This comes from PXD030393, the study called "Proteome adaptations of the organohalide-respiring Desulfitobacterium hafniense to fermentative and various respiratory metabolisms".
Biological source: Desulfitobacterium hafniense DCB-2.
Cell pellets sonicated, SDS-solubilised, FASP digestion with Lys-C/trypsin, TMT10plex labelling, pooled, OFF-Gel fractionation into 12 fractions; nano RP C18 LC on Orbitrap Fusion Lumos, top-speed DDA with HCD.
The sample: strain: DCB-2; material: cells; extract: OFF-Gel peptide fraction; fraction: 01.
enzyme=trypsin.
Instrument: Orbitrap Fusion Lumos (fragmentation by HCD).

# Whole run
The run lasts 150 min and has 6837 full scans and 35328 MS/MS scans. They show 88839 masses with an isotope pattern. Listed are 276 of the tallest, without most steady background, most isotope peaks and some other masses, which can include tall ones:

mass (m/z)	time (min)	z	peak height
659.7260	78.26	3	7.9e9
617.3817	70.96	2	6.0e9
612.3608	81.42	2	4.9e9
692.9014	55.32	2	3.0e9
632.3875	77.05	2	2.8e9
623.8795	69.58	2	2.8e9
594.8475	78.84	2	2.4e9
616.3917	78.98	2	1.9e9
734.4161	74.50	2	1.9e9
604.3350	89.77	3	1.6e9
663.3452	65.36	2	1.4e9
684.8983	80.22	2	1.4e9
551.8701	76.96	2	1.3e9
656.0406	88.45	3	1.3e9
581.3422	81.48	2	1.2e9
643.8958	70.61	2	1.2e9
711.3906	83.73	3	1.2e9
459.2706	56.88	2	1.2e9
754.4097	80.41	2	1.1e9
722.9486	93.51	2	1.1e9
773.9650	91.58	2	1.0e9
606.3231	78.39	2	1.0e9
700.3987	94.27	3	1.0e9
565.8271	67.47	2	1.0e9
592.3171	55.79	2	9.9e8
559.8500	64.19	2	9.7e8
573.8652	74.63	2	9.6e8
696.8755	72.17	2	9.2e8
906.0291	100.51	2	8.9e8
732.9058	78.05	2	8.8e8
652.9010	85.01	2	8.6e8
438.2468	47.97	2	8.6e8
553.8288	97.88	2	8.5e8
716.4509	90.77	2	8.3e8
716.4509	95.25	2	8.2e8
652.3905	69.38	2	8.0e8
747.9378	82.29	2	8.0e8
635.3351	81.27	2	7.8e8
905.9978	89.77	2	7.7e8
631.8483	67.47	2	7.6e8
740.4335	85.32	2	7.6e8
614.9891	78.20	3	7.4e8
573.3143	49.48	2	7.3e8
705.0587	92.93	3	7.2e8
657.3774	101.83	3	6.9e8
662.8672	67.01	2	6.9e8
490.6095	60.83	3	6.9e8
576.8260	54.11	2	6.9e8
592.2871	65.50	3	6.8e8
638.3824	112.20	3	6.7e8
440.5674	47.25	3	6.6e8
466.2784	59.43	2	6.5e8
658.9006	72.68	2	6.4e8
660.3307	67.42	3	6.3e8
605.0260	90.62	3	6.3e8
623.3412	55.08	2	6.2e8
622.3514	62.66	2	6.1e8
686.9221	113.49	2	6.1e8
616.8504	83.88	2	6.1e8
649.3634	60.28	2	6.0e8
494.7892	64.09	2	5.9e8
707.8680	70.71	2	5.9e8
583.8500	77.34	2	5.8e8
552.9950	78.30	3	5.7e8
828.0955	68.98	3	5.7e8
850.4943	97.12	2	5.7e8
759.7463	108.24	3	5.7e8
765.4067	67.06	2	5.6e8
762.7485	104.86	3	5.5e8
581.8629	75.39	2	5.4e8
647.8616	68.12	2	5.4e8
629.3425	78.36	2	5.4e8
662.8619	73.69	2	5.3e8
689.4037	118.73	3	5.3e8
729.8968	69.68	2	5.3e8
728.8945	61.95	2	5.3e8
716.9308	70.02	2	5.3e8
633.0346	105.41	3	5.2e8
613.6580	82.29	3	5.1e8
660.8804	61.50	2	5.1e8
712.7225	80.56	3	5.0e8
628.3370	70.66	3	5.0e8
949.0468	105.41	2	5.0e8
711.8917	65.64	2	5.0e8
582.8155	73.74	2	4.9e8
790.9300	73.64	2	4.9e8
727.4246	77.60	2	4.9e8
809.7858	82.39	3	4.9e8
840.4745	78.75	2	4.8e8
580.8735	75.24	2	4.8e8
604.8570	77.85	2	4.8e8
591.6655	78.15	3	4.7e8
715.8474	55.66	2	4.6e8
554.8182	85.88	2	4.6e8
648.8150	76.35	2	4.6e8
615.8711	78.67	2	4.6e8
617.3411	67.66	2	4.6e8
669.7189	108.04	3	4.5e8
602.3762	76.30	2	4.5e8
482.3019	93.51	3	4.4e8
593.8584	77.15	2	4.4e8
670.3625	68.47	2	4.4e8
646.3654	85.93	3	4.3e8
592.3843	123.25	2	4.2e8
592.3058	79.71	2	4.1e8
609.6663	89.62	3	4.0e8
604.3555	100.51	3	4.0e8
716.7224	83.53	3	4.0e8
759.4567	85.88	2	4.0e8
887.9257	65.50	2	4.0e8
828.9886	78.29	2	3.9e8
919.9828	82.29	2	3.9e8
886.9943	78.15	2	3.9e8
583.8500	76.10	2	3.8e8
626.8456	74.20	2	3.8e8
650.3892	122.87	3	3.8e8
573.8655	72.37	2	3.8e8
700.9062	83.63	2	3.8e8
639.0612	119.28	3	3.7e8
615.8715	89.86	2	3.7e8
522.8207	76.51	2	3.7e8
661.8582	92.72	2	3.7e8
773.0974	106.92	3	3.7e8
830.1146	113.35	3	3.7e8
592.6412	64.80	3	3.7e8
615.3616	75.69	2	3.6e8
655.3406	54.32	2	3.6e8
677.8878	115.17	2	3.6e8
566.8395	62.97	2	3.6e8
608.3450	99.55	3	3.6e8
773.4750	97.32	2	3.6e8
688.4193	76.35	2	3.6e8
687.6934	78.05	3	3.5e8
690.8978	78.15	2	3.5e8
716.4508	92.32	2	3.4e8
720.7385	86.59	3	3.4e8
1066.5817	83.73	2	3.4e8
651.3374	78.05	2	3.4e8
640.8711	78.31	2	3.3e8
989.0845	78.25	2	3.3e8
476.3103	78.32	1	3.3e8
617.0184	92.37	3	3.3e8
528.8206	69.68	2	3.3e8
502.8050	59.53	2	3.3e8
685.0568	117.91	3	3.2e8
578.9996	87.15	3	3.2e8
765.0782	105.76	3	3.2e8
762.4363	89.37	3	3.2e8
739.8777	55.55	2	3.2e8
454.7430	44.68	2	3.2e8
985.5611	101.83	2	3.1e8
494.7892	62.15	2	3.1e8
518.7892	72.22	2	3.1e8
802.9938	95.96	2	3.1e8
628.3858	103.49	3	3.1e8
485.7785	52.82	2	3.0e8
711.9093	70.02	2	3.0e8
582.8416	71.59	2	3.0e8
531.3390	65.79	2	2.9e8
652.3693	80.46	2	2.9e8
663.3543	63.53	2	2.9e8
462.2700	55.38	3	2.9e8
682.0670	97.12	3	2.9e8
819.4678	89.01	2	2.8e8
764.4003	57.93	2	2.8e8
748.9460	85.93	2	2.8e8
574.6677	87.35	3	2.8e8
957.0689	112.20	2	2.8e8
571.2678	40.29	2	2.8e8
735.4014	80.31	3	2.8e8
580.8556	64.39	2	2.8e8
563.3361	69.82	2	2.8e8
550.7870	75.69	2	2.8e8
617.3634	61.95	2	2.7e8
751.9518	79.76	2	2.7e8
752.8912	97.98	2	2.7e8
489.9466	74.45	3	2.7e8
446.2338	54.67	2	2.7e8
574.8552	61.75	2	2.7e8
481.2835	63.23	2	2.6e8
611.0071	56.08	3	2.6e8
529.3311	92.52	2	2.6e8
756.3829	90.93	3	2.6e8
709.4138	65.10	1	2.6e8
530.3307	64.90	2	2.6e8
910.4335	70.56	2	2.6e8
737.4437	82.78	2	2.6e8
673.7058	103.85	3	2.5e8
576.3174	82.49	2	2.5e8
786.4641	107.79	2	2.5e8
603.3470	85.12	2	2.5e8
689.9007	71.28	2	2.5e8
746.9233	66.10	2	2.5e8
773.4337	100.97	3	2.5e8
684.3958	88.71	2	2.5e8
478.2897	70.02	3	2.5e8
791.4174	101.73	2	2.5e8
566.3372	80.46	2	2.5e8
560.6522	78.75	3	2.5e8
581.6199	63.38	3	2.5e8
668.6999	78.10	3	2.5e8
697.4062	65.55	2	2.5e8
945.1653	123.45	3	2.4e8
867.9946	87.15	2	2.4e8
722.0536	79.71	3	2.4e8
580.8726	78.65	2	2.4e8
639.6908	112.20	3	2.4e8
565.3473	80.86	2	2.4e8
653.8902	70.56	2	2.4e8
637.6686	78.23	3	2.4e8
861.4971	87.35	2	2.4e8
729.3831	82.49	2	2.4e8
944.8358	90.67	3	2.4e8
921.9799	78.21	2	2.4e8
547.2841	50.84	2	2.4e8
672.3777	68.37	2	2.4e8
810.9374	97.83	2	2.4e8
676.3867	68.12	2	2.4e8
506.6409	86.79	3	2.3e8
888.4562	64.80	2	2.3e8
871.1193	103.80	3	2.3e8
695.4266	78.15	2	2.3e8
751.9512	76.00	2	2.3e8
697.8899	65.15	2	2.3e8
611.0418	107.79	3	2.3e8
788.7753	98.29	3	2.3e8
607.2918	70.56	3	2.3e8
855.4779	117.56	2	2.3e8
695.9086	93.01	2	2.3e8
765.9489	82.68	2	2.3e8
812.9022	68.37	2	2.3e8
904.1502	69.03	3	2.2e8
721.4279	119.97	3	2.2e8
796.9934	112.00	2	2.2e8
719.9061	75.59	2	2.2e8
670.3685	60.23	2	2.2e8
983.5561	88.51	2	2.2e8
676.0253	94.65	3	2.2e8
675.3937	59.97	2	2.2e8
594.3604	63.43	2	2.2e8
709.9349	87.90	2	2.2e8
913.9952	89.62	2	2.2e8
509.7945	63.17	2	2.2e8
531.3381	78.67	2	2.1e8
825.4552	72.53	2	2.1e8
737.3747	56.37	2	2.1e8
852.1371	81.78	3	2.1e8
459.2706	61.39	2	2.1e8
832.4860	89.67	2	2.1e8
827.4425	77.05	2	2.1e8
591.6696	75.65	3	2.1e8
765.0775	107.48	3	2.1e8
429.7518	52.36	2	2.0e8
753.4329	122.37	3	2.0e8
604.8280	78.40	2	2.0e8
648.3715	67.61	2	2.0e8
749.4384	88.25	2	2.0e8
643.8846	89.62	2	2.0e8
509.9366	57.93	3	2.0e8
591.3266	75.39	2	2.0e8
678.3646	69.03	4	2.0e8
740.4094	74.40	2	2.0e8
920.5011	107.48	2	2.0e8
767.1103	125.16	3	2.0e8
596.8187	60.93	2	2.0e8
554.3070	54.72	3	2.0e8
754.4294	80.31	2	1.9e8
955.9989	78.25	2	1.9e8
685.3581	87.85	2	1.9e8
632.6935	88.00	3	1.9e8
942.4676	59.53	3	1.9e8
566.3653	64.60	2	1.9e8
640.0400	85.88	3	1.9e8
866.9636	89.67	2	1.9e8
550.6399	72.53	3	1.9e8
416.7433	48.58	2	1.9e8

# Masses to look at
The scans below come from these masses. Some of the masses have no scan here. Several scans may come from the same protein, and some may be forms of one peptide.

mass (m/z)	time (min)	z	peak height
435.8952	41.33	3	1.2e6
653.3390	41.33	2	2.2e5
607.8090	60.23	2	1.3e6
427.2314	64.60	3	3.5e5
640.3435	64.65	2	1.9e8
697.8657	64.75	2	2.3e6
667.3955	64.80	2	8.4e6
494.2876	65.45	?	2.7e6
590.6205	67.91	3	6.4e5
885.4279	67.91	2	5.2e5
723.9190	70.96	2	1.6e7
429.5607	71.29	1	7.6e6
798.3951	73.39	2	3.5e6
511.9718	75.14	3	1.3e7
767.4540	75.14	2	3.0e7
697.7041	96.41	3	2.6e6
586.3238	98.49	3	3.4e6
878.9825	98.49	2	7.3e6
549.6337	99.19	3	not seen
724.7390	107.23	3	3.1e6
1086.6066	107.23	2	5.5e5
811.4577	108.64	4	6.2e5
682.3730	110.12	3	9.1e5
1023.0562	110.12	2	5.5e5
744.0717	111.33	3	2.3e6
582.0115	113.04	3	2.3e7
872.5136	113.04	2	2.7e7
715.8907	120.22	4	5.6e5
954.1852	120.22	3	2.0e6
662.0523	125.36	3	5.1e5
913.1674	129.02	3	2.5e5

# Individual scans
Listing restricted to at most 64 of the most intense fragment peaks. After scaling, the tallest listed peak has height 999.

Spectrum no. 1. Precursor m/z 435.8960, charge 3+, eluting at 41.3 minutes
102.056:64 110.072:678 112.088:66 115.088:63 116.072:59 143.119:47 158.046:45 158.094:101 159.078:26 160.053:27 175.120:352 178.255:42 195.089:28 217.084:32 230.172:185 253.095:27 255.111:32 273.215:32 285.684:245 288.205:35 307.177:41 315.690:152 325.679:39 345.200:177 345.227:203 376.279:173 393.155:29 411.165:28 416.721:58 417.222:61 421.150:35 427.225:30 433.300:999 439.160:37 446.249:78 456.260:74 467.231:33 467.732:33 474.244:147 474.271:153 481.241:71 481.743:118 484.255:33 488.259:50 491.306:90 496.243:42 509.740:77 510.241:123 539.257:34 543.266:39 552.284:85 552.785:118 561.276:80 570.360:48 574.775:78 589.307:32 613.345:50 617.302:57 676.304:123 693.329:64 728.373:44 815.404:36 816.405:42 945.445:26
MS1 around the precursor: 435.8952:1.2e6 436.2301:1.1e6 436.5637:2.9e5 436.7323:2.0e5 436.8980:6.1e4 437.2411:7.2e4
Potential peptides:
#1 [+229.1629]-DESDREGIR (0.99)
Fragment matches:
y(1): 175.120
y(2): 288.205
y(3): 345.227
y(4): 474.271
y(5)^2: 315.690
y(7)^2: 416.721
y(8)^2: 481.241
b(1): 345.200
b(2): 474.244
b(3): 561.276
b(4): 676.304
b(7)^2: 509.740
y(1)-NH3: 158.094
y(4)-H2O: 456.260
y(5)-NH3: 613.345
y(5)-NH3^2: 307.177
y(6)-NH3: 728.373
y(7)-NH3: 815.404
b(3)-H2O: 543.266
a(2): 446.249
immonium E: 102.056
immonium R-NH3: 112.088
cleaved tag: 230.172
y(7)^2 isotope: 417.222

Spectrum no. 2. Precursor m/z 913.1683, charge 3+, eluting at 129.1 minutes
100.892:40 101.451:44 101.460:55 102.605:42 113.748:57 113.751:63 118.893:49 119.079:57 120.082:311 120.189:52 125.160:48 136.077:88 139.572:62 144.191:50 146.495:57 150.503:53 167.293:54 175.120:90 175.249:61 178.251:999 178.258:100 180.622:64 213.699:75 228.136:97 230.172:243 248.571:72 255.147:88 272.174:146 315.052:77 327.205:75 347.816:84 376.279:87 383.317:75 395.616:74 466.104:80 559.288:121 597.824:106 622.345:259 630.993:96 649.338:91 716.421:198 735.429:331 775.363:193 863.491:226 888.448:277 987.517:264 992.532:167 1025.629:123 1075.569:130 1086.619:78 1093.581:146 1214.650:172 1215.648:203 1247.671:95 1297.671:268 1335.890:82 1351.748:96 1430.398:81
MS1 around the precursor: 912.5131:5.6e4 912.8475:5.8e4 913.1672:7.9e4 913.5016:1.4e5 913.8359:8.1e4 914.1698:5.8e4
Potential peptides:
#1 [+229.1629]-YTQLQETFGIINLVISEEGTPR (0.99)
Fragment matches:
y(1): 175.120
y(2): 272.174
y(5): 559.288
y(7): 775.363
y(8): 888.448
y(9): 987.517
y(11): 1214.650
b(3): 622.345
b(4): 735.429
b(5): 863.491
b(6): 992.532
b(7): 1093.581
b(9): 1297.671
y(2)-NH3: 255.147
b(7)-H2O: 1075.569
internal IN: 228.136
internal NLV: 327.205
immonium F: 120.082
immonium Y: 136.077
cleaved tag: 230.172
y(11) isotope: 1215.648

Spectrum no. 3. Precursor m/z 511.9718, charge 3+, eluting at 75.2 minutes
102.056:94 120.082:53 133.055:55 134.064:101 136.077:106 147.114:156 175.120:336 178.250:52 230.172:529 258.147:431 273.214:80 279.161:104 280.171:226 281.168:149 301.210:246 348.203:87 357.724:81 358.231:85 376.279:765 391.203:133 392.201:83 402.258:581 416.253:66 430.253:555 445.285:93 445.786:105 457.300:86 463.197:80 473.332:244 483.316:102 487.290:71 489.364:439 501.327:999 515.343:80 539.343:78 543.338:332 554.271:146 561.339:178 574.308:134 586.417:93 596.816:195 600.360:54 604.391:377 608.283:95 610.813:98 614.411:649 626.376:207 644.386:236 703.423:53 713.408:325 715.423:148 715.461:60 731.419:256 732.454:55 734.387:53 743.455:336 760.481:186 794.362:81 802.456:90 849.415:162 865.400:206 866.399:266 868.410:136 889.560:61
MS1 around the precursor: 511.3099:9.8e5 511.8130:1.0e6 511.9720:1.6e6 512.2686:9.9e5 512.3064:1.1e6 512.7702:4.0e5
Potential peptides:
#1 [+229.1629]-AEITSAQDLK[+229.1629] (0.99)
Fragment matches:
y(1): 376.279
y(2): 489.364
y(3): 604.391
y(4): 732.454
b(1): 301.210
b(2): 430.253
b(3): 543.338
b(4): 644.386
b(5): 731.419
b(6): 802.456
y(4)-NH3: 715.423
y(4)-H2O^2: 357.724
b(4)-H2O: 626.376
b(5)-H2O: 713.408
a(1): 273.214
a(2): 402.258
a(3): 515.343
a(5): 703.423
immonium E: 102.056
cleaved tag: 230.172

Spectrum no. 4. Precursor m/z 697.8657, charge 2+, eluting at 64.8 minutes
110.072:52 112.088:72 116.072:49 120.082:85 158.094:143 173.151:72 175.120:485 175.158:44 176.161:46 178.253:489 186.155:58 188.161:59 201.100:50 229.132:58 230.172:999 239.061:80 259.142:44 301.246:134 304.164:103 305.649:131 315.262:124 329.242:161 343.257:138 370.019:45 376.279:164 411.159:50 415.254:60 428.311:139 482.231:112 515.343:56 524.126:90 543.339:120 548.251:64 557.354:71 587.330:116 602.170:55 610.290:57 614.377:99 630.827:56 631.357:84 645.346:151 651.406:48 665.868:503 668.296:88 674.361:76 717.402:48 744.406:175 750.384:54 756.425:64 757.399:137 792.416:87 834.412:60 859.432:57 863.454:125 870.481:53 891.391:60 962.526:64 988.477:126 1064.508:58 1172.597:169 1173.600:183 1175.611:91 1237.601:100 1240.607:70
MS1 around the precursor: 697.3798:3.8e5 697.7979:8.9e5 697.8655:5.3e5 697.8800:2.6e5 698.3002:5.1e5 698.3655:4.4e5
Potential peptides:
#1 [+229.1629]-TGQEFAVEER (0.99)
Fragment matches:
y(1): 175.120
y(2): 304.164
y(6): 750.384
y(9): 1064.508
b(4): 645.346
b(5): 792.416
b(6): 863.454
b(7): 962.526
y(1)-NH3: 158.094
immonium R-NH3: 112.088
immonium F: 120.082
cleaved tag: 230.172

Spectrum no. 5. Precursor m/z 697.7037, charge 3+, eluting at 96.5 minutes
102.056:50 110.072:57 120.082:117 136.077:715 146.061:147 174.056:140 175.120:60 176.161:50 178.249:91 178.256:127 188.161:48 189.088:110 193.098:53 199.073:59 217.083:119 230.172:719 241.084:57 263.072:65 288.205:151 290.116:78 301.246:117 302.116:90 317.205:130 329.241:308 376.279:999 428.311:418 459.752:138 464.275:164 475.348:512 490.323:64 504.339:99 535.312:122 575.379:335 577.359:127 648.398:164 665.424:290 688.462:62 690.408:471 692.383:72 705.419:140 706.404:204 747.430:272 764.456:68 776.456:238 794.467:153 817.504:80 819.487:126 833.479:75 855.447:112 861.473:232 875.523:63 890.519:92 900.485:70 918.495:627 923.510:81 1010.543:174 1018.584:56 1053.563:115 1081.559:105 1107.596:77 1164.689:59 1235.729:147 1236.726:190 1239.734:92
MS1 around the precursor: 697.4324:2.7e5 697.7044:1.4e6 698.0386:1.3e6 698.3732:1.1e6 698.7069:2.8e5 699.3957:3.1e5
Potential peptides:
#1 [+229.1629]-SFAIGAVM[+15.9949]DVYSDNK[+229.1629] (0.98)
Fragment matches:
y(1): 376.279
y(2): 490.323
y(4): 692.383
y(5): 855.447
b(1): 317.205
b(2): 464.275
b(3): 535.312
b(4): 648.398
b(5): 705.419
b(6): 776.456
b(7): 875.523
immonium F: 120.082
immonium Y: 136.077
cleaved tag: 230.172

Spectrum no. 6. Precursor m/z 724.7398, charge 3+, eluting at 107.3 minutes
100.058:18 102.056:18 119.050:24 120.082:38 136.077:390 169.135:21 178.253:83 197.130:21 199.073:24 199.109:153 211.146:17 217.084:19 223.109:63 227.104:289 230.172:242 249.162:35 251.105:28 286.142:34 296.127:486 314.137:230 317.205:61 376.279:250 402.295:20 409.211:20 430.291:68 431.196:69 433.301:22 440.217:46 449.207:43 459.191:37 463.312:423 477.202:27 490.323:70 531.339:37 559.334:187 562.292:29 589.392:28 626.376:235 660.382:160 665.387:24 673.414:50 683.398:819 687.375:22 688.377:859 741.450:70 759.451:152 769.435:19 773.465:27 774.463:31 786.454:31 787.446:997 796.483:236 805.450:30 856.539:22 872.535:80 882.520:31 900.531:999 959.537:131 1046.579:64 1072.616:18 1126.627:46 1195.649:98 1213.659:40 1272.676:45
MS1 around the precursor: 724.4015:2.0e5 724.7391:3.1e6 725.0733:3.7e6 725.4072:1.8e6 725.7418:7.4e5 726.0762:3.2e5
Potential peptides:
#1 [+229.1629]-SLEEVLPESYLGYSK[+229.1629] (0.99)
Fragment matches:
y(1): 376.279
y(2): 463.312
y(3): 626.376
y(4): 683.398
y(5): 796.483
y(7): 1046.579
y(9): 1272.676
b(1): 317.205
b(2): 430.291
b(3): 559.334
b(4): 688.377
b(5): 787.446
b(6): 900.531
b(8): 1126.627
b(9): 1213.659
y(4)-H2O: 665.387
b(5)-H2O: 769.435
b(6)-H2O: 882.520
b(9)-H2O: 1195.649
a(2): 402.295
a(3): 531.339
a(4): 660.382
a(5): 759.451
a(6): 872.535
internal ES-H2O: 199.073
internal PE-CO: 199.109
internal LP: 211.146
internal ES: 217.084
internal SY-CO: 223.109
internal PE: 227.104
internal SY: 251.105
internal PES-H2O: 296.127
internal PES: 314.137
internal PESY: 477.202
immonium E: 102.056
immonium Y: 136.077
cleaved tag: 230.172

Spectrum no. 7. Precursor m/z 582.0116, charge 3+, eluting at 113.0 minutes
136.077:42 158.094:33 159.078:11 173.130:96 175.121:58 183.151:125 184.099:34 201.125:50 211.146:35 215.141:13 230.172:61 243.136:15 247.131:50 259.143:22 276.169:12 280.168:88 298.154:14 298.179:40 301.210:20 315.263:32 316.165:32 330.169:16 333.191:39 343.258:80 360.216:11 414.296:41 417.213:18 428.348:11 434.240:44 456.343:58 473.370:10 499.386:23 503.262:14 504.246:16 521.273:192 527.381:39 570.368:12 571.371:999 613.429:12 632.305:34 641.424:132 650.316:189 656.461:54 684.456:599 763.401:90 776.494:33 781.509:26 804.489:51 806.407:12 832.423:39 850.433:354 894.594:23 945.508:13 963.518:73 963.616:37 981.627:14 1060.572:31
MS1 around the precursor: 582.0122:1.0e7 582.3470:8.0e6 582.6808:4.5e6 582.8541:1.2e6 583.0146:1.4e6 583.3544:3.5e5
Potential peptides:
#1 [+229.1629]-LIDIPISLESTGTR (0.99)
Fragment matches:
y(1): 175.121
y(2): 276.169
y(3): 333.191
y(4): 434.240
y(5): 521.273
y(6): 650.316
y(7): 763.401
y(8): 850.433
y(9): 963.518
y(10): 1060.572
b(1): 343.258
b(2): 456.343
b(3): 571.371
b(4): 684.456
b(5): 781.509
b(6): 894.594
b(7): 981.627
y(1)-NH3: 158.094
y(2)-NH3: 259.143
y(3)-NH3: 316.165
y(4)-NH3: 417.213
y(5)-H2O: 503.262
y(5)-NH3: 504.246
y(6)-H2O: 632.305
y(8)-H2O: 832.423
y(9)-H2O: 945.508
b(7)-H2O: 963.616
a(1): 315.263
a(2): 428.348
a(4): 656.461
internal TG: 159.078
internal IS-CO: 173.130
internal IP-CO: 183.151
internal IS: 201.125
internal IP: 211.146
internal LE-CO: 215.141
internal LE: 243.136
internal PIS-H2O: 280.168
internal PIS: 298.179
internal SLE: 330.169
cleaved tag: 230.172

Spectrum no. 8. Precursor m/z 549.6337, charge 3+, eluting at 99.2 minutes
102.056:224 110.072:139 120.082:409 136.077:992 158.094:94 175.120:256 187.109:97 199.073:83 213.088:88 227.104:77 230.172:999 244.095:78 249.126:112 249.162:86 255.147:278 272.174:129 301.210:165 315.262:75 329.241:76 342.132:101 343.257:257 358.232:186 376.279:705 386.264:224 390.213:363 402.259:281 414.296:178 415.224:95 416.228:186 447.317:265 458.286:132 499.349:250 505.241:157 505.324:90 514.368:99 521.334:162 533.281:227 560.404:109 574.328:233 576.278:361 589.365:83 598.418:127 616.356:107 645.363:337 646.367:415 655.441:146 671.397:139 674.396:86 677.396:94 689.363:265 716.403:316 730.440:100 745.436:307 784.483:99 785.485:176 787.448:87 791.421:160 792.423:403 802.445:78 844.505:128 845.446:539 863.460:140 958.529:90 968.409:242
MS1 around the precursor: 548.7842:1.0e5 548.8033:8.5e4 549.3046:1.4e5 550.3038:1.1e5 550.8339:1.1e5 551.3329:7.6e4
Potential peptides:
#1 [+229.1629]-IC[+57.0215]AAAELLADGASR (0.98)
Fragment matches:
y(1): 175.120
y(4): 390.213
y(5): 505.241
y(6): 576.278
y(7): 689.363
y(8): 802.445
b(1): 343.257
b(3): 574.328
b(4): 645.363
b(5): 716.403
b(6): 845.446
b(7): 958.529
y(1)-NH3: 158.094
a(1): 315.262
internal ADG: 244.095
immonium E: 102.056
cleaved tag: 230.172

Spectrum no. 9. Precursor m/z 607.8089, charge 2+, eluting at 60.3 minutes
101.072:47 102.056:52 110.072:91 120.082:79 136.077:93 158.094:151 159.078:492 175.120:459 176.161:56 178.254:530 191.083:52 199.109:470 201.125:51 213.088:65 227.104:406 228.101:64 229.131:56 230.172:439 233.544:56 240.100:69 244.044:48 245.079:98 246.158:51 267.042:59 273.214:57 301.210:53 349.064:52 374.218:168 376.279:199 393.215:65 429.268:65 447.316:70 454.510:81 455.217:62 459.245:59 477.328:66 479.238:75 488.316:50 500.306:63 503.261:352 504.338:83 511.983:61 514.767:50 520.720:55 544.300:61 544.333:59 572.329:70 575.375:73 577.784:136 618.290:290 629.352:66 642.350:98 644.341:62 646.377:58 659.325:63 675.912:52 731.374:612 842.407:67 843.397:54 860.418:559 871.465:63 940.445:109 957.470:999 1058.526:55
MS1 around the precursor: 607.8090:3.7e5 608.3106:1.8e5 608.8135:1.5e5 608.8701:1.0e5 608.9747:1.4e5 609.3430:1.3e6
Potential peptides: no reliable match

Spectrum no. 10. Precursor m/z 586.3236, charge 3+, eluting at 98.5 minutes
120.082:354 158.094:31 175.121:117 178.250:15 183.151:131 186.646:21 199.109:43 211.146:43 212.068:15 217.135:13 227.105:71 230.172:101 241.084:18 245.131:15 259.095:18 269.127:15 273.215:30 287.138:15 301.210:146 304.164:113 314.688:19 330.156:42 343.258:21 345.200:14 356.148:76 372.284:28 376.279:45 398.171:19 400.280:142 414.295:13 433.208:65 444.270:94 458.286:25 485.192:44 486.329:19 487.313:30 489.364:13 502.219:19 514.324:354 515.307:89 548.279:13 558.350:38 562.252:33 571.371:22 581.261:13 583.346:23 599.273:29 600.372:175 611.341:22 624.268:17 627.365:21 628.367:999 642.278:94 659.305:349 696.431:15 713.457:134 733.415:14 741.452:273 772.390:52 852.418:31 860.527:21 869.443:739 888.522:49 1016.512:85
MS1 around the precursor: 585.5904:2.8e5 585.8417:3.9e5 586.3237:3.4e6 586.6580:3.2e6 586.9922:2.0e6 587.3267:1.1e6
Potential peptides:
#1 [+229.1629]-AVNNLFPLPEEER (0.99)
Fragment matches:
y(1): 175.121
y(2): 304.164
y(3): 433.208
y(4): 562.252
y(5): 659.305
y(5)^2: 330.156
y(6): 772.390
y(7): 869.443
y(8): 1016.512
b(1): 301.210
b(2): 400.280
b(3): 514.324
b(4): 628.367
b(5): 741.452
b(6): 888.522
y(1)-NH3: 158.094
y(2)-NH3: 287.138
y(5)-NH3: 642.278
y(7)-NH3: 852.418
b(4)-NH3: 611.341
a(1): 273.215
a(2): 372.284
a(3): 486.329
a(4): 600.372
a(5): 713.457
a(6): 860.527
internal PL-CO: 183.151
internal PE-CO: 199.109
internal PL: 211.146
internal FP-CO: 217.135
internal PE: 227.105
internal EE-H2O: 241.084
internal FP: 245.131
internal EE: 259.095
internal PEE: 356.148
internal PEEE: 485.192
immonium F: 120.082
cleaved tag: 230.172

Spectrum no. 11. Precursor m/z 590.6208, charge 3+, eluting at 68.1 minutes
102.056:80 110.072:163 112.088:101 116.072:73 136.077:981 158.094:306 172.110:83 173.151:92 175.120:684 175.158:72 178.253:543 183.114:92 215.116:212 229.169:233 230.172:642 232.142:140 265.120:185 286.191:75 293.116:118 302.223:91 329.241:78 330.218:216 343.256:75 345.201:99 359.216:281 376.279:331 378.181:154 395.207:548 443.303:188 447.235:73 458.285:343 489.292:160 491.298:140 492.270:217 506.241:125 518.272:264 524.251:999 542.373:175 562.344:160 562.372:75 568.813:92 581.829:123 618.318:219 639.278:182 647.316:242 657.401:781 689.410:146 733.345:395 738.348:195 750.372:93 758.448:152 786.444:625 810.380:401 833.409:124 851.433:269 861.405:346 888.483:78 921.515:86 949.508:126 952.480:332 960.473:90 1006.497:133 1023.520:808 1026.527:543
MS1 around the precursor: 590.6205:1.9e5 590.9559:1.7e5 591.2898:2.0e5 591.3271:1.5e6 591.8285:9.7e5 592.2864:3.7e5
Potential peptides:
#1 [+229.1629]-EVC[+57.0215]DQVYEATNGR (0.99)
Fragment matches:
y(1): 175.120
y(2): 232.142
y(4): 447.235
y(5): 518.272
y(6): 647.316
y(7): 810.380
b(1): 359.216
b(2): 458.285
b(3): 618.318
b(4): 733.345
b(5): 861.405
b(6): 960.473
y(1)-NH3: 158.094
y(2)-NH3: 215.116
a(5): 833.409
immonium E: 102.056
immonium R-NH3: 112.088
immonium Y: 136.077
cleaved tag: 230.172

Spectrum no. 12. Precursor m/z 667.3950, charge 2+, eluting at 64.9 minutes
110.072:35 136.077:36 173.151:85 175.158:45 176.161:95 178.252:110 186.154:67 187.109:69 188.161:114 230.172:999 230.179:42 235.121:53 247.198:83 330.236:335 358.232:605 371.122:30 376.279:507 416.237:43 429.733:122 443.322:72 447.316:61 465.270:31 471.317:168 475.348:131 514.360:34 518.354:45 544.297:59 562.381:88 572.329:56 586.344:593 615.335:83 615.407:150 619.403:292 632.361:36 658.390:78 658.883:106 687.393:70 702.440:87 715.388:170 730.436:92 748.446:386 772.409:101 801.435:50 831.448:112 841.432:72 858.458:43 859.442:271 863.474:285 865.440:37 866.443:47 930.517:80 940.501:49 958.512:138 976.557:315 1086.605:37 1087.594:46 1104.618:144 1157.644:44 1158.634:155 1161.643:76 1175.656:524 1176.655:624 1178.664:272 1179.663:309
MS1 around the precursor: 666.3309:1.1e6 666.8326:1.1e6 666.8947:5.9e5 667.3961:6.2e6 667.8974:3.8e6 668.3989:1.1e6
Potential peptides:
#1 [+229.1629]-QLDEGSVK[+229.1629] (0.99)
Fragment matches:
y(1): 376.279
y(2): 475.348
y(3): 562.381
y(4): 619.403
y(5): 748.446
y(6): 863.474
y(7): 976.557
b(1): 358.232
b(2): 471.317
b(3): 586.344
b(4): 715.388
b(5): 772.409
b(6): 859.442
b(7): 958.512
y(5)-H2O: 730.436
b(6)-H2O: 841.432
b(7)-H2O: 940.501
a(1): 330.236
a(2): 443.322
a(4): 687.393
a(6): 831.448
a(7): 930.517
prec-H2O^2: 658.390
prec-NH3^2: 658.883
internal SV: 187.109
cleaved tag: 230.172

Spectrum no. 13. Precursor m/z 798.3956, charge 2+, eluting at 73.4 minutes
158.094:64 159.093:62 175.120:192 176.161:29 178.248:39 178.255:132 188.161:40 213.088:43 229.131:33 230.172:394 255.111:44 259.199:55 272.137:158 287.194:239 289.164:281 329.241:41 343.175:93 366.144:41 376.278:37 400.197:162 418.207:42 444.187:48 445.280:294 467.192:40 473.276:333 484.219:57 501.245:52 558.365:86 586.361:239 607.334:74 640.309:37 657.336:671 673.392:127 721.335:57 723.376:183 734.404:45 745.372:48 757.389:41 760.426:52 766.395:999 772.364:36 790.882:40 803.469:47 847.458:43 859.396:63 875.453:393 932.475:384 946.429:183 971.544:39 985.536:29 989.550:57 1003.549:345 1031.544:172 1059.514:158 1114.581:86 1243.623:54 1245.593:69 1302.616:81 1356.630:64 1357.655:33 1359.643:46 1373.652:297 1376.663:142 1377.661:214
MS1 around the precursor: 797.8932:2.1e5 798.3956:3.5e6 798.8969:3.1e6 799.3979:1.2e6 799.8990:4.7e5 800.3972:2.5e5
Potential peptides:
#1 [+229.1629]-GWISSDGVM[+15.9949]ENR (0.99)
Fragment matches:
y(1): 175.120
y(2): 289.164
y(3): 418.207
y(6): 721.335
b(1): 287.194
b(2): 473.276
b(3): 586.361
b(4): 673.392
b(5): 760.426
b(6): 875.453
b(7): 932.475
b(8): 1031.544
y(1)-NH3: 158.094
y(2)-NH3: 272.137
y(3)-H2O: 400.197
y(4)-CH4SO: 501.245
y(6)-CH4SO: 657.336
y(7)-CH4SO: 772.364
y(8)-CH4SO: 859.396
y(9)-CH4SO: 946.429
y(10)-CH4SO: 1059.514
y(11)-CH4SO: 1245.593
b(9)-CH4SO: 1114.581
b(10)-CH4SO: 1243.623
a(1): 259.199
a(2): 445.280
a(3): 558.365
a(6): 847.458
a(8): 1003.549
prec-CH4SO^2: 766.395
immonium W: 159.093
cleaved tag: 230.172

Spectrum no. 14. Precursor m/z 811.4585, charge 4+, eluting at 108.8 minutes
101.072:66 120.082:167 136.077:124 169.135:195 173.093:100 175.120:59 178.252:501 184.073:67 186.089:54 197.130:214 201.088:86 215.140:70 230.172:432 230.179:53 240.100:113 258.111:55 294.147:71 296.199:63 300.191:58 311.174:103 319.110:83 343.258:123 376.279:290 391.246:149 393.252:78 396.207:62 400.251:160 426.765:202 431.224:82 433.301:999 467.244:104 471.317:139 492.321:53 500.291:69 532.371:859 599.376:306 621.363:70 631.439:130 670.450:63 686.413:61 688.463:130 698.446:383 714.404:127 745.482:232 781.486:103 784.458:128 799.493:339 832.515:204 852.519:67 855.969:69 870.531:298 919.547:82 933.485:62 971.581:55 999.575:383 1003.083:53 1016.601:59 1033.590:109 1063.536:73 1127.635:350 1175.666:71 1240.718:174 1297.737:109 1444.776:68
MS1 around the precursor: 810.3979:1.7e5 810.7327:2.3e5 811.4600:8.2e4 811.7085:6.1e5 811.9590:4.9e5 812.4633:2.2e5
Potential peptides:
#1 [+229.1629]-LQQVTAEQLGM[+15.9949]NPVLTVAANSSGGVVGK[+229.1629] (0.99)
Fragment matches:
y(1): 376.279
y(2): 433.301
y(3): 532.371
y(4): 631.439
y(5): 688.463
y(6): 745.482
y(7): 832.515
y(8): 919.547
y(9): 1033.590
y(11): 1175.666
b(1): 343.258
b(2): 471.317
b(3): 599.376
b(4): 698.446
b(5): 799.493
b(6): 870.531
b(7): 999.575
b(8): 1127.635
b(9): 1240.718
b(10): 1297.737
b(11): 1444.776
b(5)-H2O: 781.486
b(6)-H2O: 852.519
a(4): 670.450
a(7): 971.581
internal PV-CO: 169.135
internal TA: 173.093
internal AN: 186.089
internal PV: 197.130
internal AE: 201.088
internal LT: 215.140
internal EQ-H2O: 240.100
internal EQ: 258.111
internal NPV: 311.174
internal GM[+15.9949]N: 319.110
immonium Q: 101.072
cleaved tag: 230.172

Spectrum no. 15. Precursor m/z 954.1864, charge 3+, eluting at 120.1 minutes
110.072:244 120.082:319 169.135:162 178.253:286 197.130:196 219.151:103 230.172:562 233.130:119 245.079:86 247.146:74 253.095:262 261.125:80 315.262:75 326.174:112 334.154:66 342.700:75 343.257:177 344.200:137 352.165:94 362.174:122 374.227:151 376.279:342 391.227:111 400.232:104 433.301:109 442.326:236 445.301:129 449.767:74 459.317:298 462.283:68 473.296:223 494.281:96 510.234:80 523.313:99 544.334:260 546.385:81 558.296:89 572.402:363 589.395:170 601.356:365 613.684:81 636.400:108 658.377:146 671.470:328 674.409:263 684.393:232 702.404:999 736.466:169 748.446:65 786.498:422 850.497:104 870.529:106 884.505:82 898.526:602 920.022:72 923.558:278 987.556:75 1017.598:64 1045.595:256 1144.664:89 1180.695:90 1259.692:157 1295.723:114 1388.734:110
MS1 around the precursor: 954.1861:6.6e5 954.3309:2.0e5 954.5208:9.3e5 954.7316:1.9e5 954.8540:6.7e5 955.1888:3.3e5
Potential peptides:
#1 [+229.1629]-GSVAGTPVFVDEIDSGIHDVLM[+15.9949]K[+229.1629] (0.99)
Fragment matches:
y(1): 376.279
y(2): 523.313
y(3): 636.400
y(5): 850.497
y(6): 987.556
y(6)^2: 494.281
b(2): 374.227
b(3): 473.296
b(4): 544.334
b(5): 601.356
b(6): 702.404
b(8): 898.526
b(9): 1045.595
b(10): 1144.664
b(11): 1259.692
b(12): 1388.734
y(2)-CH4SO: 459.317
y(3)-CH4SO: 572.402
y(4)-CH4SO: 671.470
y(5)-CH4SO: 786.498
y(6)-CH4SO: 923.558
y(6)-CH4SO^2: 462.283
y(9)-CH4SO: 1180.695
y(10)-CH4SO: 1295.723
b(6)-H2O: 684.393
a(3): 445.301
a(6): 674.409
a(8): 870.529
a(9): 1017.598
internal PV-CO: 169.135
internal PV: 197.130
internal VF-CO: 219.151
internal DE: 245.079
internal VF: 247.146
internal HD: 253.095
internal PVF: 344.200
internal HDV: 352.165
internal FVD: 362.174
internal PVFVD: 558.296
immonium H: 110.072
immonium F: 120.082
cleaved tag: 230.172

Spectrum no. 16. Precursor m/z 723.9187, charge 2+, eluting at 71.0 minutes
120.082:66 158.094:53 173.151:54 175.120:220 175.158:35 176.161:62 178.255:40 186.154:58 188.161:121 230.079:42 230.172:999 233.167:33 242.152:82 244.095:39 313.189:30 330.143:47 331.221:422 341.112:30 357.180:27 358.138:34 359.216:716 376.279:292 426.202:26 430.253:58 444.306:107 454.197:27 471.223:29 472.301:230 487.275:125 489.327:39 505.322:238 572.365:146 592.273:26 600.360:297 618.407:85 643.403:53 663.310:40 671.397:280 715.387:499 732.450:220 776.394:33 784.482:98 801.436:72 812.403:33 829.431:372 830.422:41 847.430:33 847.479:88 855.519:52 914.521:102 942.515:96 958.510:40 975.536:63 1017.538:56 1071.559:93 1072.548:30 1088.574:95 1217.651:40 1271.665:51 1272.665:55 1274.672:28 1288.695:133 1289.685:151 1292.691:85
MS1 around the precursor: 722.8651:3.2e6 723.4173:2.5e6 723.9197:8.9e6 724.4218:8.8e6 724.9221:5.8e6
Potential peptides:
#1 [+229.1629]-ELQDNIEK[+229.1629] (0.99)
Fragment matches:
y(1): 376.279
y(2): 505.322
y(3): 618.407
y(4): 732.450
y(5): 847.479
y(6): 975.536
b(1): 359.216
b(2): 472.301
b(3): 600.360
b(4): 715.387
b(5): 829.431
b(6): 942.515
b(7): 1071.559
y(6)-NH3: 958.510
b(5)-NH3: 812.403
a(1): 331.221
a(2): 444.306
a(3): 572.365
a(5): 801.436
a(6): 914.521
internal DN: 230.079
internal LQ: 242.152
internal QD: 244.095
internal LQD: 357.180
internal QDN: 358.138
internal LQDN: 471.223
cleaved tag: 230.172
Probably mixed in: [+229.1629]-EAGLALASSAGDR (2+), giving y(1) 175.120, b(2) 430.253, b(3) 487.275, y(6) 592.273, y(7) 663.310, b(5) 671.397, y(8) 776.394, b(6) 784.482, y(9) 847.430, b(7) 855.519, y(11) 1017.538, y(12) 1088.574, b(12) 1272.665

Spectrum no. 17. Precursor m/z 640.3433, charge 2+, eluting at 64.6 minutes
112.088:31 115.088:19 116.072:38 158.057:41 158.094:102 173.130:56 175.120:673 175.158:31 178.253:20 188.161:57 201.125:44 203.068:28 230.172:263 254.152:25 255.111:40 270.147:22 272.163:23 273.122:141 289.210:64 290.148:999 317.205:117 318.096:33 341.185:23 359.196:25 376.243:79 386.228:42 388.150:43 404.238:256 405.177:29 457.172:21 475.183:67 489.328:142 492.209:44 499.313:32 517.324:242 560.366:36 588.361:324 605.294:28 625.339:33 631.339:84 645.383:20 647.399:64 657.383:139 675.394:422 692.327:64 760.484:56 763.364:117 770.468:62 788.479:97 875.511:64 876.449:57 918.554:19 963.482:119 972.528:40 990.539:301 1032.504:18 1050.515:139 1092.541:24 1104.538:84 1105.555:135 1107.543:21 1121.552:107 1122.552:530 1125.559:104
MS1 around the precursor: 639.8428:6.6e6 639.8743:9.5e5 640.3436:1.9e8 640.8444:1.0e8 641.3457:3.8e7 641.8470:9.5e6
Potential peptides:
#1 [+229.1629]-SSIASISDDR (0.99)
Fragment matches:
y(1): 175.120
y(2): 290.148
y(3): 405.177
y(4): 492.209
y(5): 605.294
y(6): 692.327
y(7): 763.364
y(8): 876.449
y(9): 963.482
b(1): 317.205
b(2): 404.238
b(3): 517.324
b(4): 588.361
b(5): 675.394
b(6): 788.479
b(7): 875.511
b(8): 990.539
y(1)-NH3: 158.094
y(2)-NH3: 273.122
y(3)-NH3: 388.150
y(4)-NH3: 475.183
b(2)-H2O: 386.228
b(3)-H2O: 499.313
b(5)-H2O: 657.383
b(6)-H2O: 770.468
b(8)-H2O: 972.528
a(1): 289.210
a(2): 376.243
a(3): 489.328
a(4): 560.366
a(5): 647.399
a(6): 760.484
prec-H2O^2: 631.339
internal SI-CO: 173.130
internal SI: 201.125
internal SD: 203.068
internal SIA-H2O: 254.152
internal SIA: 272.163
internal SDD: 318.096
internal SIAS: 359.196
immonium R-NH3: 112.088
cleaved tag: 230.172

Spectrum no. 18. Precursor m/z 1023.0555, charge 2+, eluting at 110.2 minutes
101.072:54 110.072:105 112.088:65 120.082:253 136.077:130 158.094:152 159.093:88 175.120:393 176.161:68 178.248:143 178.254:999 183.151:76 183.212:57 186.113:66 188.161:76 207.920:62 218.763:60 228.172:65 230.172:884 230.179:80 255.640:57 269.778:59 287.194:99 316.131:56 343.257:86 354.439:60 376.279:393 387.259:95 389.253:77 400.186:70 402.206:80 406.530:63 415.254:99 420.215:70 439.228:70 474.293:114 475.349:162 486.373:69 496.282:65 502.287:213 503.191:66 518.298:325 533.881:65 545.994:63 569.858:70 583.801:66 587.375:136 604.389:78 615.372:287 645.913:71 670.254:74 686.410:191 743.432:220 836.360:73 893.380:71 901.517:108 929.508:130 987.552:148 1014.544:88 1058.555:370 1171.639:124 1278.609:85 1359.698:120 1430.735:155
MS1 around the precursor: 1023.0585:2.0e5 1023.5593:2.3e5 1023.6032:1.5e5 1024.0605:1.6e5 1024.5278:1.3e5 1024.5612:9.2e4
Potential peptides:
#1 [+229.1629]-GQSLAGWELALGDETLR (0.99)
Fragment matches:
y(1): 175.120
y(3): 389.253
y(4): 518.298
y(9): 987.552
y(12): 1359.698
y(13): 1430.735
b(1): 287.194
b(2): 415.254
b(3): 502.287
b(4): 615.372
b(5): 686.410
b(6): 743.432
b(7): 929.508
b(8): 1058.555
b(9): 1171.639
y(1)-NH3: 158.094
a(2): 387.259
a(3): 474.293
a(4): 587.375
a(7): 901.517
prec-NH3^2: 1014.544
immonium Q: 101.072
immonium R-NH3: 112.088
immonium W: 159.093
cleaved tag: 230.172

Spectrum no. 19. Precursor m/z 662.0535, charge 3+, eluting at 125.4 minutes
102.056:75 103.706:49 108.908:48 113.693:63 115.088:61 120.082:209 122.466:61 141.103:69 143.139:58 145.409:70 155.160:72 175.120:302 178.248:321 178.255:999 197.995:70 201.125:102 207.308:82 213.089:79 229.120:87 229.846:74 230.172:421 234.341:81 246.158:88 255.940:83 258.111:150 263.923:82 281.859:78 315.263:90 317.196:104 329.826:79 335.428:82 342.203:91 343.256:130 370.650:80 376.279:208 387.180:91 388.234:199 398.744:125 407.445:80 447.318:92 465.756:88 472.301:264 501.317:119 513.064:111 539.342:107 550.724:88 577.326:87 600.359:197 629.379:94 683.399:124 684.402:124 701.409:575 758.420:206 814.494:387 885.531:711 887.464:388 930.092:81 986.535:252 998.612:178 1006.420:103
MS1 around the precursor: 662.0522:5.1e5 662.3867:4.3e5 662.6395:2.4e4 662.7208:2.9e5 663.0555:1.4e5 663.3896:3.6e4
Potential peptides:
#1 [+229.1629]-LEQTLAIVEEQLAAAR (0.99)
Fragment matches:
y(1): 175.120
y(2): 246.158
y(3): 317.196
y(4): 388.234
y(5): 501.317
y(6): 629.379
y(7): 758.420
y(8): 887.464
y(9): 986.535
b(1): 343.256
b(2): 472.301
b(3): 600.359
b(4): 701.409
b(5): 814.494
b(6): 885.531
b(7): 998.612
b(4)-H2O: 683.399
a(1): 315.263
internal VE-CO: 201.125
internal VE: 229.120
internal EQ: 258.111
internal IVE: 342.203
immonium E: 102.056
cleaved tag: 230.172

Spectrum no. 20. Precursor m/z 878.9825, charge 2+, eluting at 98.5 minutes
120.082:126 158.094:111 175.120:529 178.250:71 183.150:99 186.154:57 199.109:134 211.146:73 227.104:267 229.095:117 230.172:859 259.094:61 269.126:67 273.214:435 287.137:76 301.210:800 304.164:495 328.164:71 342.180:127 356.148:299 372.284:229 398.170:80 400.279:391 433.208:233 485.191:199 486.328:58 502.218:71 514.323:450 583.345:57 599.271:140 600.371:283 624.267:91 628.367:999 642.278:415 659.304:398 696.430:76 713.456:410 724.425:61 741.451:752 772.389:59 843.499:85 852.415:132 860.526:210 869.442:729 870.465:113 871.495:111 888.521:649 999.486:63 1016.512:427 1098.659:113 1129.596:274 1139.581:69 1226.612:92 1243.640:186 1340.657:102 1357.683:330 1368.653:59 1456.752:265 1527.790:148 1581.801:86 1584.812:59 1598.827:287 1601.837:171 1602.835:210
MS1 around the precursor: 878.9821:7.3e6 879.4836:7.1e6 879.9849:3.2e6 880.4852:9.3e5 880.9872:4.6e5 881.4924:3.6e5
The same neutral mass as scan 10, in a different charge state and at about the same time. Recurring here: that scan's b(6), y(1), y(2), y(3), y(5), y(6), y(7) and y(8).
Potential peptides:
#1 [+229.1629]-AVNNLFPLPEEER (0.99)
Fragment matches:
y(1): 175.120
y(2): 304.164
y(3): 433.208
y(5): 659.304
y(6): 772.389
y(7): 869.442
y(8): 1016.512
y(9): 1129.596
y(10): 1243.640
y(11): 1357.683
y(12): 1456.752
b(1): 301.210
b(2): 400.279
b(3): 514.323
b(4): 628.367
b(5): 741.451
b(6): 888.521
b(8): 1098.659
y(1)-NH3: 158.094
y(2)-NH3: 287.137
y(5)-NH3: 642.278
y(7)-NH3: 852.415
y(8)-NH3: 999.486
y(10)-NH3: 1226.612
y(11)-NH3: 1340.657
b(5)-NH3: 724.425
b(6)-NH3: 871.495
a(1): 273.214
a(2): 372.284
a(3): 486.328
a(4): 600.371
a(5): 713.456
a(6): 860.526
prec-NH3^2: 870.465
internal PL-CO: 183.150
internal PE-CO: 199.109
internal PL: 211.146
internal PE: 227.104
internal NN: 229.095
internal EE: 259.094
internal VNN: 328.164
internal NNL: 342.180
internal PEE: 356.148
internal PEEE: 485.191
immonium F: 120.082
cleaved tag: 230.172

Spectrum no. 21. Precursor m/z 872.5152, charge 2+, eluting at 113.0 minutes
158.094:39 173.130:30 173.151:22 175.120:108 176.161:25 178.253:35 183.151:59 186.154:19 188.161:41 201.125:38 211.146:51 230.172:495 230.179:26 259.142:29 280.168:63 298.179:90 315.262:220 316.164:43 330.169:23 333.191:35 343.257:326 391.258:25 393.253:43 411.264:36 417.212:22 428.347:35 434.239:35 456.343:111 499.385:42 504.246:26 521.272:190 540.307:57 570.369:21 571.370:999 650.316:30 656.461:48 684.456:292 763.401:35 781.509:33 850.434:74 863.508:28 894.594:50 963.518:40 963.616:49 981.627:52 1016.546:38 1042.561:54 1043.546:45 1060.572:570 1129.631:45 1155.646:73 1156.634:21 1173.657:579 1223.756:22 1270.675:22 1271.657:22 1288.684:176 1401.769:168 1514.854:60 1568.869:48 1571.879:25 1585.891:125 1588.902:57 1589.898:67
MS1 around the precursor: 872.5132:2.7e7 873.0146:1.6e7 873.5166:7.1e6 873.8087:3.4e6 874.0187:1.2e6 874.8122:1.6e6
Same neutral mass as scan 7, at another charge and at about the same time. The peaks in common include scan 7's y(3), y(4), y(5), y(6), y(7), y(8), y(9) and y(10).
Potential peptides:
#1 [+229.1629]-LIDIPISLESTGTR (0.99)
Fragment matches:
y(1): 175.120
y(3): 333.191
y(4): 434.239
y(5): 521.272
y(6): 650.316
y(7): 763.401
y(8): 850.434
y(9): 963.518
y(10): 1060.572
y(11): 1173.657
y(12): 1288.684
y(13): 1401.769
b(1): 343.257
b(2): 456.343
b(3): 571.370
b(4): 684.456
b(5): 781.509
b(6): 894.594
b(7): 981.627
b(9): 1223.756
y(1)-NH3: 158.094
y(2)-NH3: 259.142
y(3)-NH3: 316.164
y(4)-NH3: 417.212
y(5)-NH3: 504.246
y(10)-H2O: 1042.561
y(10)-NH3: 1043.546
y(11)-H2O: 1155.646
y(11)-NH3: 1156.634
y(12)-H2O: 1270.675
y(12)-NH3: 1271.657
b(7)-H2O: 963.616
a(1): 315.262
a(2): 428.347
a(4): 656.461
prec-H2O^2: 863.508
internal IS-CO: 173.130
internal IP-CO: 183.151
internal IS: 201.125
internal IP: 211.146
internal PIS-H2O: 280.168
internal PIS: 298.179
internal SLE: 330.169
internal IPIS: 411.264
internal PISLE: 540.307
cleaved tag: 230.172

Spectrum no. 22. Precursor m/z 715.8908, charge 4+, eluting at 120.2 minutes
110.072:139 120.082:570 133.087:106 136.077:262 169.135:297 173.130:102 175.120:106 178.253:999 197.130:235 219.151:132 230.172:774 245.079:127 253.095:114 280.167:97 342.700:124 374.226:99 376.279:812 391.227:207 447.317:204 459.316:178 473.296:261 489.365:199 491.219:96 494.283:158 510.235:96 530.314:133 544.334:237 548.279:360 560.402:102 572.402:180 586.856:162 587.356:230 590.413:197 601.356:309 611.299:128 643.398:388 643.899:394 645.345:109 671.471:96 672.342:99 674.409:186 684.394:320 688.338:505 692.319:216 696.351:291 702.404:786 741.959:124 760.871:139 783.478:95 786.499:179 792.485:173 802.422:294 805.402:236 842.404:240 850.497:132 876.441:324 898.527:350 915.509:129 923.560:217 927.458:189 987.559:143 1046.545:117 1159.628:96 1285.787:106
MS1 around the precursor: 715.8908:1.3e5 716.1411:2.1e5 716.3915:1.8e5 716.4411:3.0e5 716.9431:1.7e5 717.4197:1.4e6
Same neutral mass as scan 15, in a different charge state and at about the same time. Recurring here: that scan's b(4), b(5), b(6), b(8), y(1), y(5), y(6) and y(6)^2.
Potential peptides:
#1 [+229.1629]-GSVAGTPVFVDEIDSGIHDVLM[+15.9949]K[+229.1629] (0.90)
Fragment matches:
y(1): 376.279
y(5): 850.497
y(6): 987.559
y(6)^2: 494.283
b(2): 374.226
b(3): 473.296
b(4): 544.334
b(5): 601.356
b(6): 702.404
b(8): 898.527
y(2)-CH4SO: 459.316
y(3)-CH4SO: 572.402
y(4)-CH4SO: 671.471
y(5)-CH4SO: 786.499
y(6)-CH4SO: 923.560
b(6)-H2O: 684.394
a(6): 674.409
internal FVDE: 491.219
immonium H: 110.072
immonium F: 120.082
cleaved tag: 230.172

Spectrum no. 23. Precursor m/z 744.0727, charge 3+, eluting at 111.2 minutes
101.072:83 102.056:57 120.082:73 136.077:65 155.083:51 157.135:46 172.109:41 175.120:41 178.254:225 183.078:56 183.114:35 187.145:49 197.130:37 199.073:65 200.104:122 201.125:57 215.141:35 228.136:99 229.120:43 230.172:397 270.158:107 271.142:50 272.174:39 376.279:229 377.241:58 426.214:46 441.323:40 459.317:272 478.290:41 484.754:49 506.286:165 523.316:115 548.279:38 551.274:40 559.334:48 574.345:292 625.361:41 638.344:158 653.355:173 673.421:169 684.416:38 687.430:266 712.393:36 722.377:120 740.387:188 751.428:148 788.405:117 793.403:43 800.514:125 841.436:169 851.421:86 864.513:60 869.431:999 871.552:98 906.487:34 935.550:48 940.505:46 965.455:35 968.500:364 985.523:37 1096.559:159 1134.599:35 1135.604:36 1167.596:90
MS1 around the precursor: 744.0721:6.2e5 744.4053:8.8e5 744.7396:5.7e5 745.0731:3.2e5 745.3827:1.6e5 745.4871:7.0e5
Potential peptides:
#1 [+229.1629]-FEFSEVQAQAILDM[+15.9949]K[+229.1629] (0.99)
Fragment matches:
y(1): 376.279
y(2): 523.316
y(3): 638.344
y(4): 751.428
y(5): 864.513
y(6): 935.550
b(1): 377.241
b(2): 506.286
b(3): 653.355
b(4): 740.387
b(5): 869.431
b(6): 968.500
b(7): 1096.559
b(8): 1167.596
y(2)-CH4SO: 459.317
y(3)-CH4SO: 574.345
y(4)-CH4SO: 687.430
y(5)-CH4SO: 800.514
y(6)-CH4SO: 871.552
b(4)-H2O: 722.377
b(5)-H2O: 851.421
a(2): 478.290
a(3): 625.361
a(4): 712.393
a(5): 841.436
a(6): 940.505
internal QA-CO: 172.109
internal QA: 200.104
internal EV-CO: 201.125
internal VQ: 228.136
internal EV: 229.120
internal AQA: 271.142
immonium Q: 101.072
immonium E: 102.056
immonium F: 120.082
cleaved tag: 230.172

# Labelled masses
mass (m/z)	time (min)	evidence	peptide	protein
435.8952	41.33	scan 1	[+229.1629]-DESDREGIR	DNA topoisomerase (ATP-hydrolyzing) (B8FW91)
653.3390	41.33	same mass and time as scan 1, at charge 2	[+229.1629]-DESDREGIR	DNA topoisomerase (ATP-hydrolyzing) (B8FW91)
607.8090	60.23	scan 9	unknown	-
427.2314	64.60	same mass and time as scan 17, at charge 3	[+229.1629]-SSIASISDDR	L-lactate permease (B8FPJ2)
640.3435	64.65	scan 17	[+229.1629]-SSIASISDDR	L-lactate permease (B8FPJ2)
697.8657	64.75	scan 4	[+229.1629]-TGQEFAVEER	Helicase (B8FR88)
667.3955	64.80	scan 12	[+229.1629]-QLDEGSVK[+229.1629]	ATPase AAA-type core domain-containing protein (B8FXS6)
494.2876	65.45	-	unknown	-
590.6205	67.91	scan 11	[+229.1629]-EVC[+57.0215]DQVYEATNGR	TRAP dicarboxylate transporter-DctP subunit (B8G183)
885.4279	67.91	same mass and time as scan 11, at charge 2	[+229.1629]-EVC[+57.0215]DQVYEATNGR	TRAP dicarboxylate transporter-DctP subunit (B8G183)
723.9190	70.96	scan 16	[+229.1629]-ELQDNIEK[+229.1629]	ATPase AAA-type core domain-containing protein (B8FXS6)
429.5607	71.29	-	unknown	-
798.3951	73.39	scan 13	[+229.1629]-GWISSDGVM[+15.9949]ENR	Uncharacterized protein (B8FVI8)
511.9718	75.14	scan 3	[+229.1629]-AEITSAQDLK[+229.1629]	TRAP dicarboxylate transporter-DctP subunit (B8G183)
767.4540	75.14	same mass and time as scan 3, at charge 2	[+229.1629]-AEITSAQDLK[+229.1629]	TRAP dicarboxylate transporter-DctP subunit (B8G183)
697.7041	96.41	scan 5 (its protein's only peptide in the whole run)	[+229.1629]-SFAIGAVM[+15.9949]DVYSDNK[+229.1629]	Chromosome segregation ATPase-like protein (B8FVU9) (rests on one peptide)
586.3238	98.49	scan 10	[+229.1629]-AVNNLFPLPEEER	DNA topoisomerase (ATP-hydrolyzing) (B8FW91)
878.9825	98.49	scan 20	[+229.1629]-AVNNLFPLPEEER	DNA topoisomerase (ATP-hydrolyzing) (B8FW91)
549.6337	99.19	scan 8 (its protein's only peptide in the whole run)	[+229.1629]-IC[+57.0215]AAAELLADGASR	Methyltransferase FkbM family (B8FTU0) (rests on one peptide)
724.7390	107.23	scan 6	[+229.1629]-SLEEVLPESYLGYSK[+229.1629]	DNA topoisomerase (ATP-hydrolyzing) (B8FW91)
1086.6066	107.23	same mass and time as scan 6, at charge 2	[+229.1629]-SLEEVLPESYLGYSK[+229.1629]	DNA topoisomerase (ATP-hydrolyzing) (B8FW91)
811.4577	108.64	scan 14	[+229.1629]-LQQVTAEQLGM[+15.9949]NPVLTVAANSSGGVVGK[+229.1629]	L-lactate permease (B8FPJ2)
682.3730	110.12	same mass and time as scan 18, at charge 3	[+229.1629]-GQSLAGWELALGDETLR	Uncharacterized protein (B8FVI8)
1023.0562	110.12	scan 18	[+229.1629]-GQSLAGWELALGDETLR	Uncharacterized protein (B8FVI8)
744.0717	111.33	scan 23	[+229.1629]-FEFSEVQAQAILDM[+15.9949]K[+229.1629]	DNA topoisomerase (ATP-hydrolyzing) (B8FW91)
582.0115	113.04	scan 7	[+229.1629]-LIDIPISLESTGTR	ATPase AAA-type core domain-containing protein (B8FXS6)
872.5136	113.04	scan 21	[+229.1629]-LIDIPISLESTGTR	ATPase AAA-type core domain-containing protein (B8FXS6)
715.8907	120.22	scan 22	[+229.1629]-GSVAGTPVFVDEIDSGIHDVLM[+15.9949]K[+229.1629]	ATPase AAA-type core domain-containing protein (B8FXS6)
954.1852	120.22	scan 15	[+229.1629]-GSVAGTPVFVDEIDSGIHDVLM[+15.9949]K[+229.1629]	ATPase AAA-type core domain-containing protein (B8FXS6)
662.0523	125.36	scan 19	[+229.1629]-LEQTLAIVEEQLAAAR	Helicase (B8FR88)
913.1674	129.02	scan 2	[+229.1629]-YTQLQETFGIINLVISEEGTPR	DNA topoisomerase (ATP-hydrolyzing) (B8FW91)

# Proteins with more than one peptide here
- Scans 1, 2, 6, 10, 20 and 23: 5 peptides of DNA topoisomerase (ATP-hydrolyzing) (Dhaf_2677, B8FW91). These scans cover residues 12-26, 293-301, 322-343, 414-428 and 583-595 of its 808 residues.
- Scans 3 and 11: 2 peptides of TRAP dicarboxylate transporter-DctP subunit (Dhaf_1241, B8G183). These scans cover residues 63-75 and 287-296 of its 385 residues.
- Scans 4 and 19: 2 peptides of Helicase (Dhaf_1963, B8FR88). These scans cover residues 10-25 and 425-434 of its 748 residues.
- Scans 7, 12, 15, 16, 21 and 22: 4 peptides of ATPase AAA-type core domain-containing protein (Dhaf_4680, B8FXS6). These scans cover residues 178-185, 249-256, 309-322 and 333-355 of its 458 residues.
- Scans 13 and 18: 2 peptides of Uncharacterized protein (Dhaf_4385, B8FVI8). These scans cover residues 144-172 of its 212 residues.
- Scans 14 and 17: 2 peptides of L-lactate permease (Dhaf_3406, B8FPJ2). These scans cover residues 105-114 and 464-491 of its 554 residues.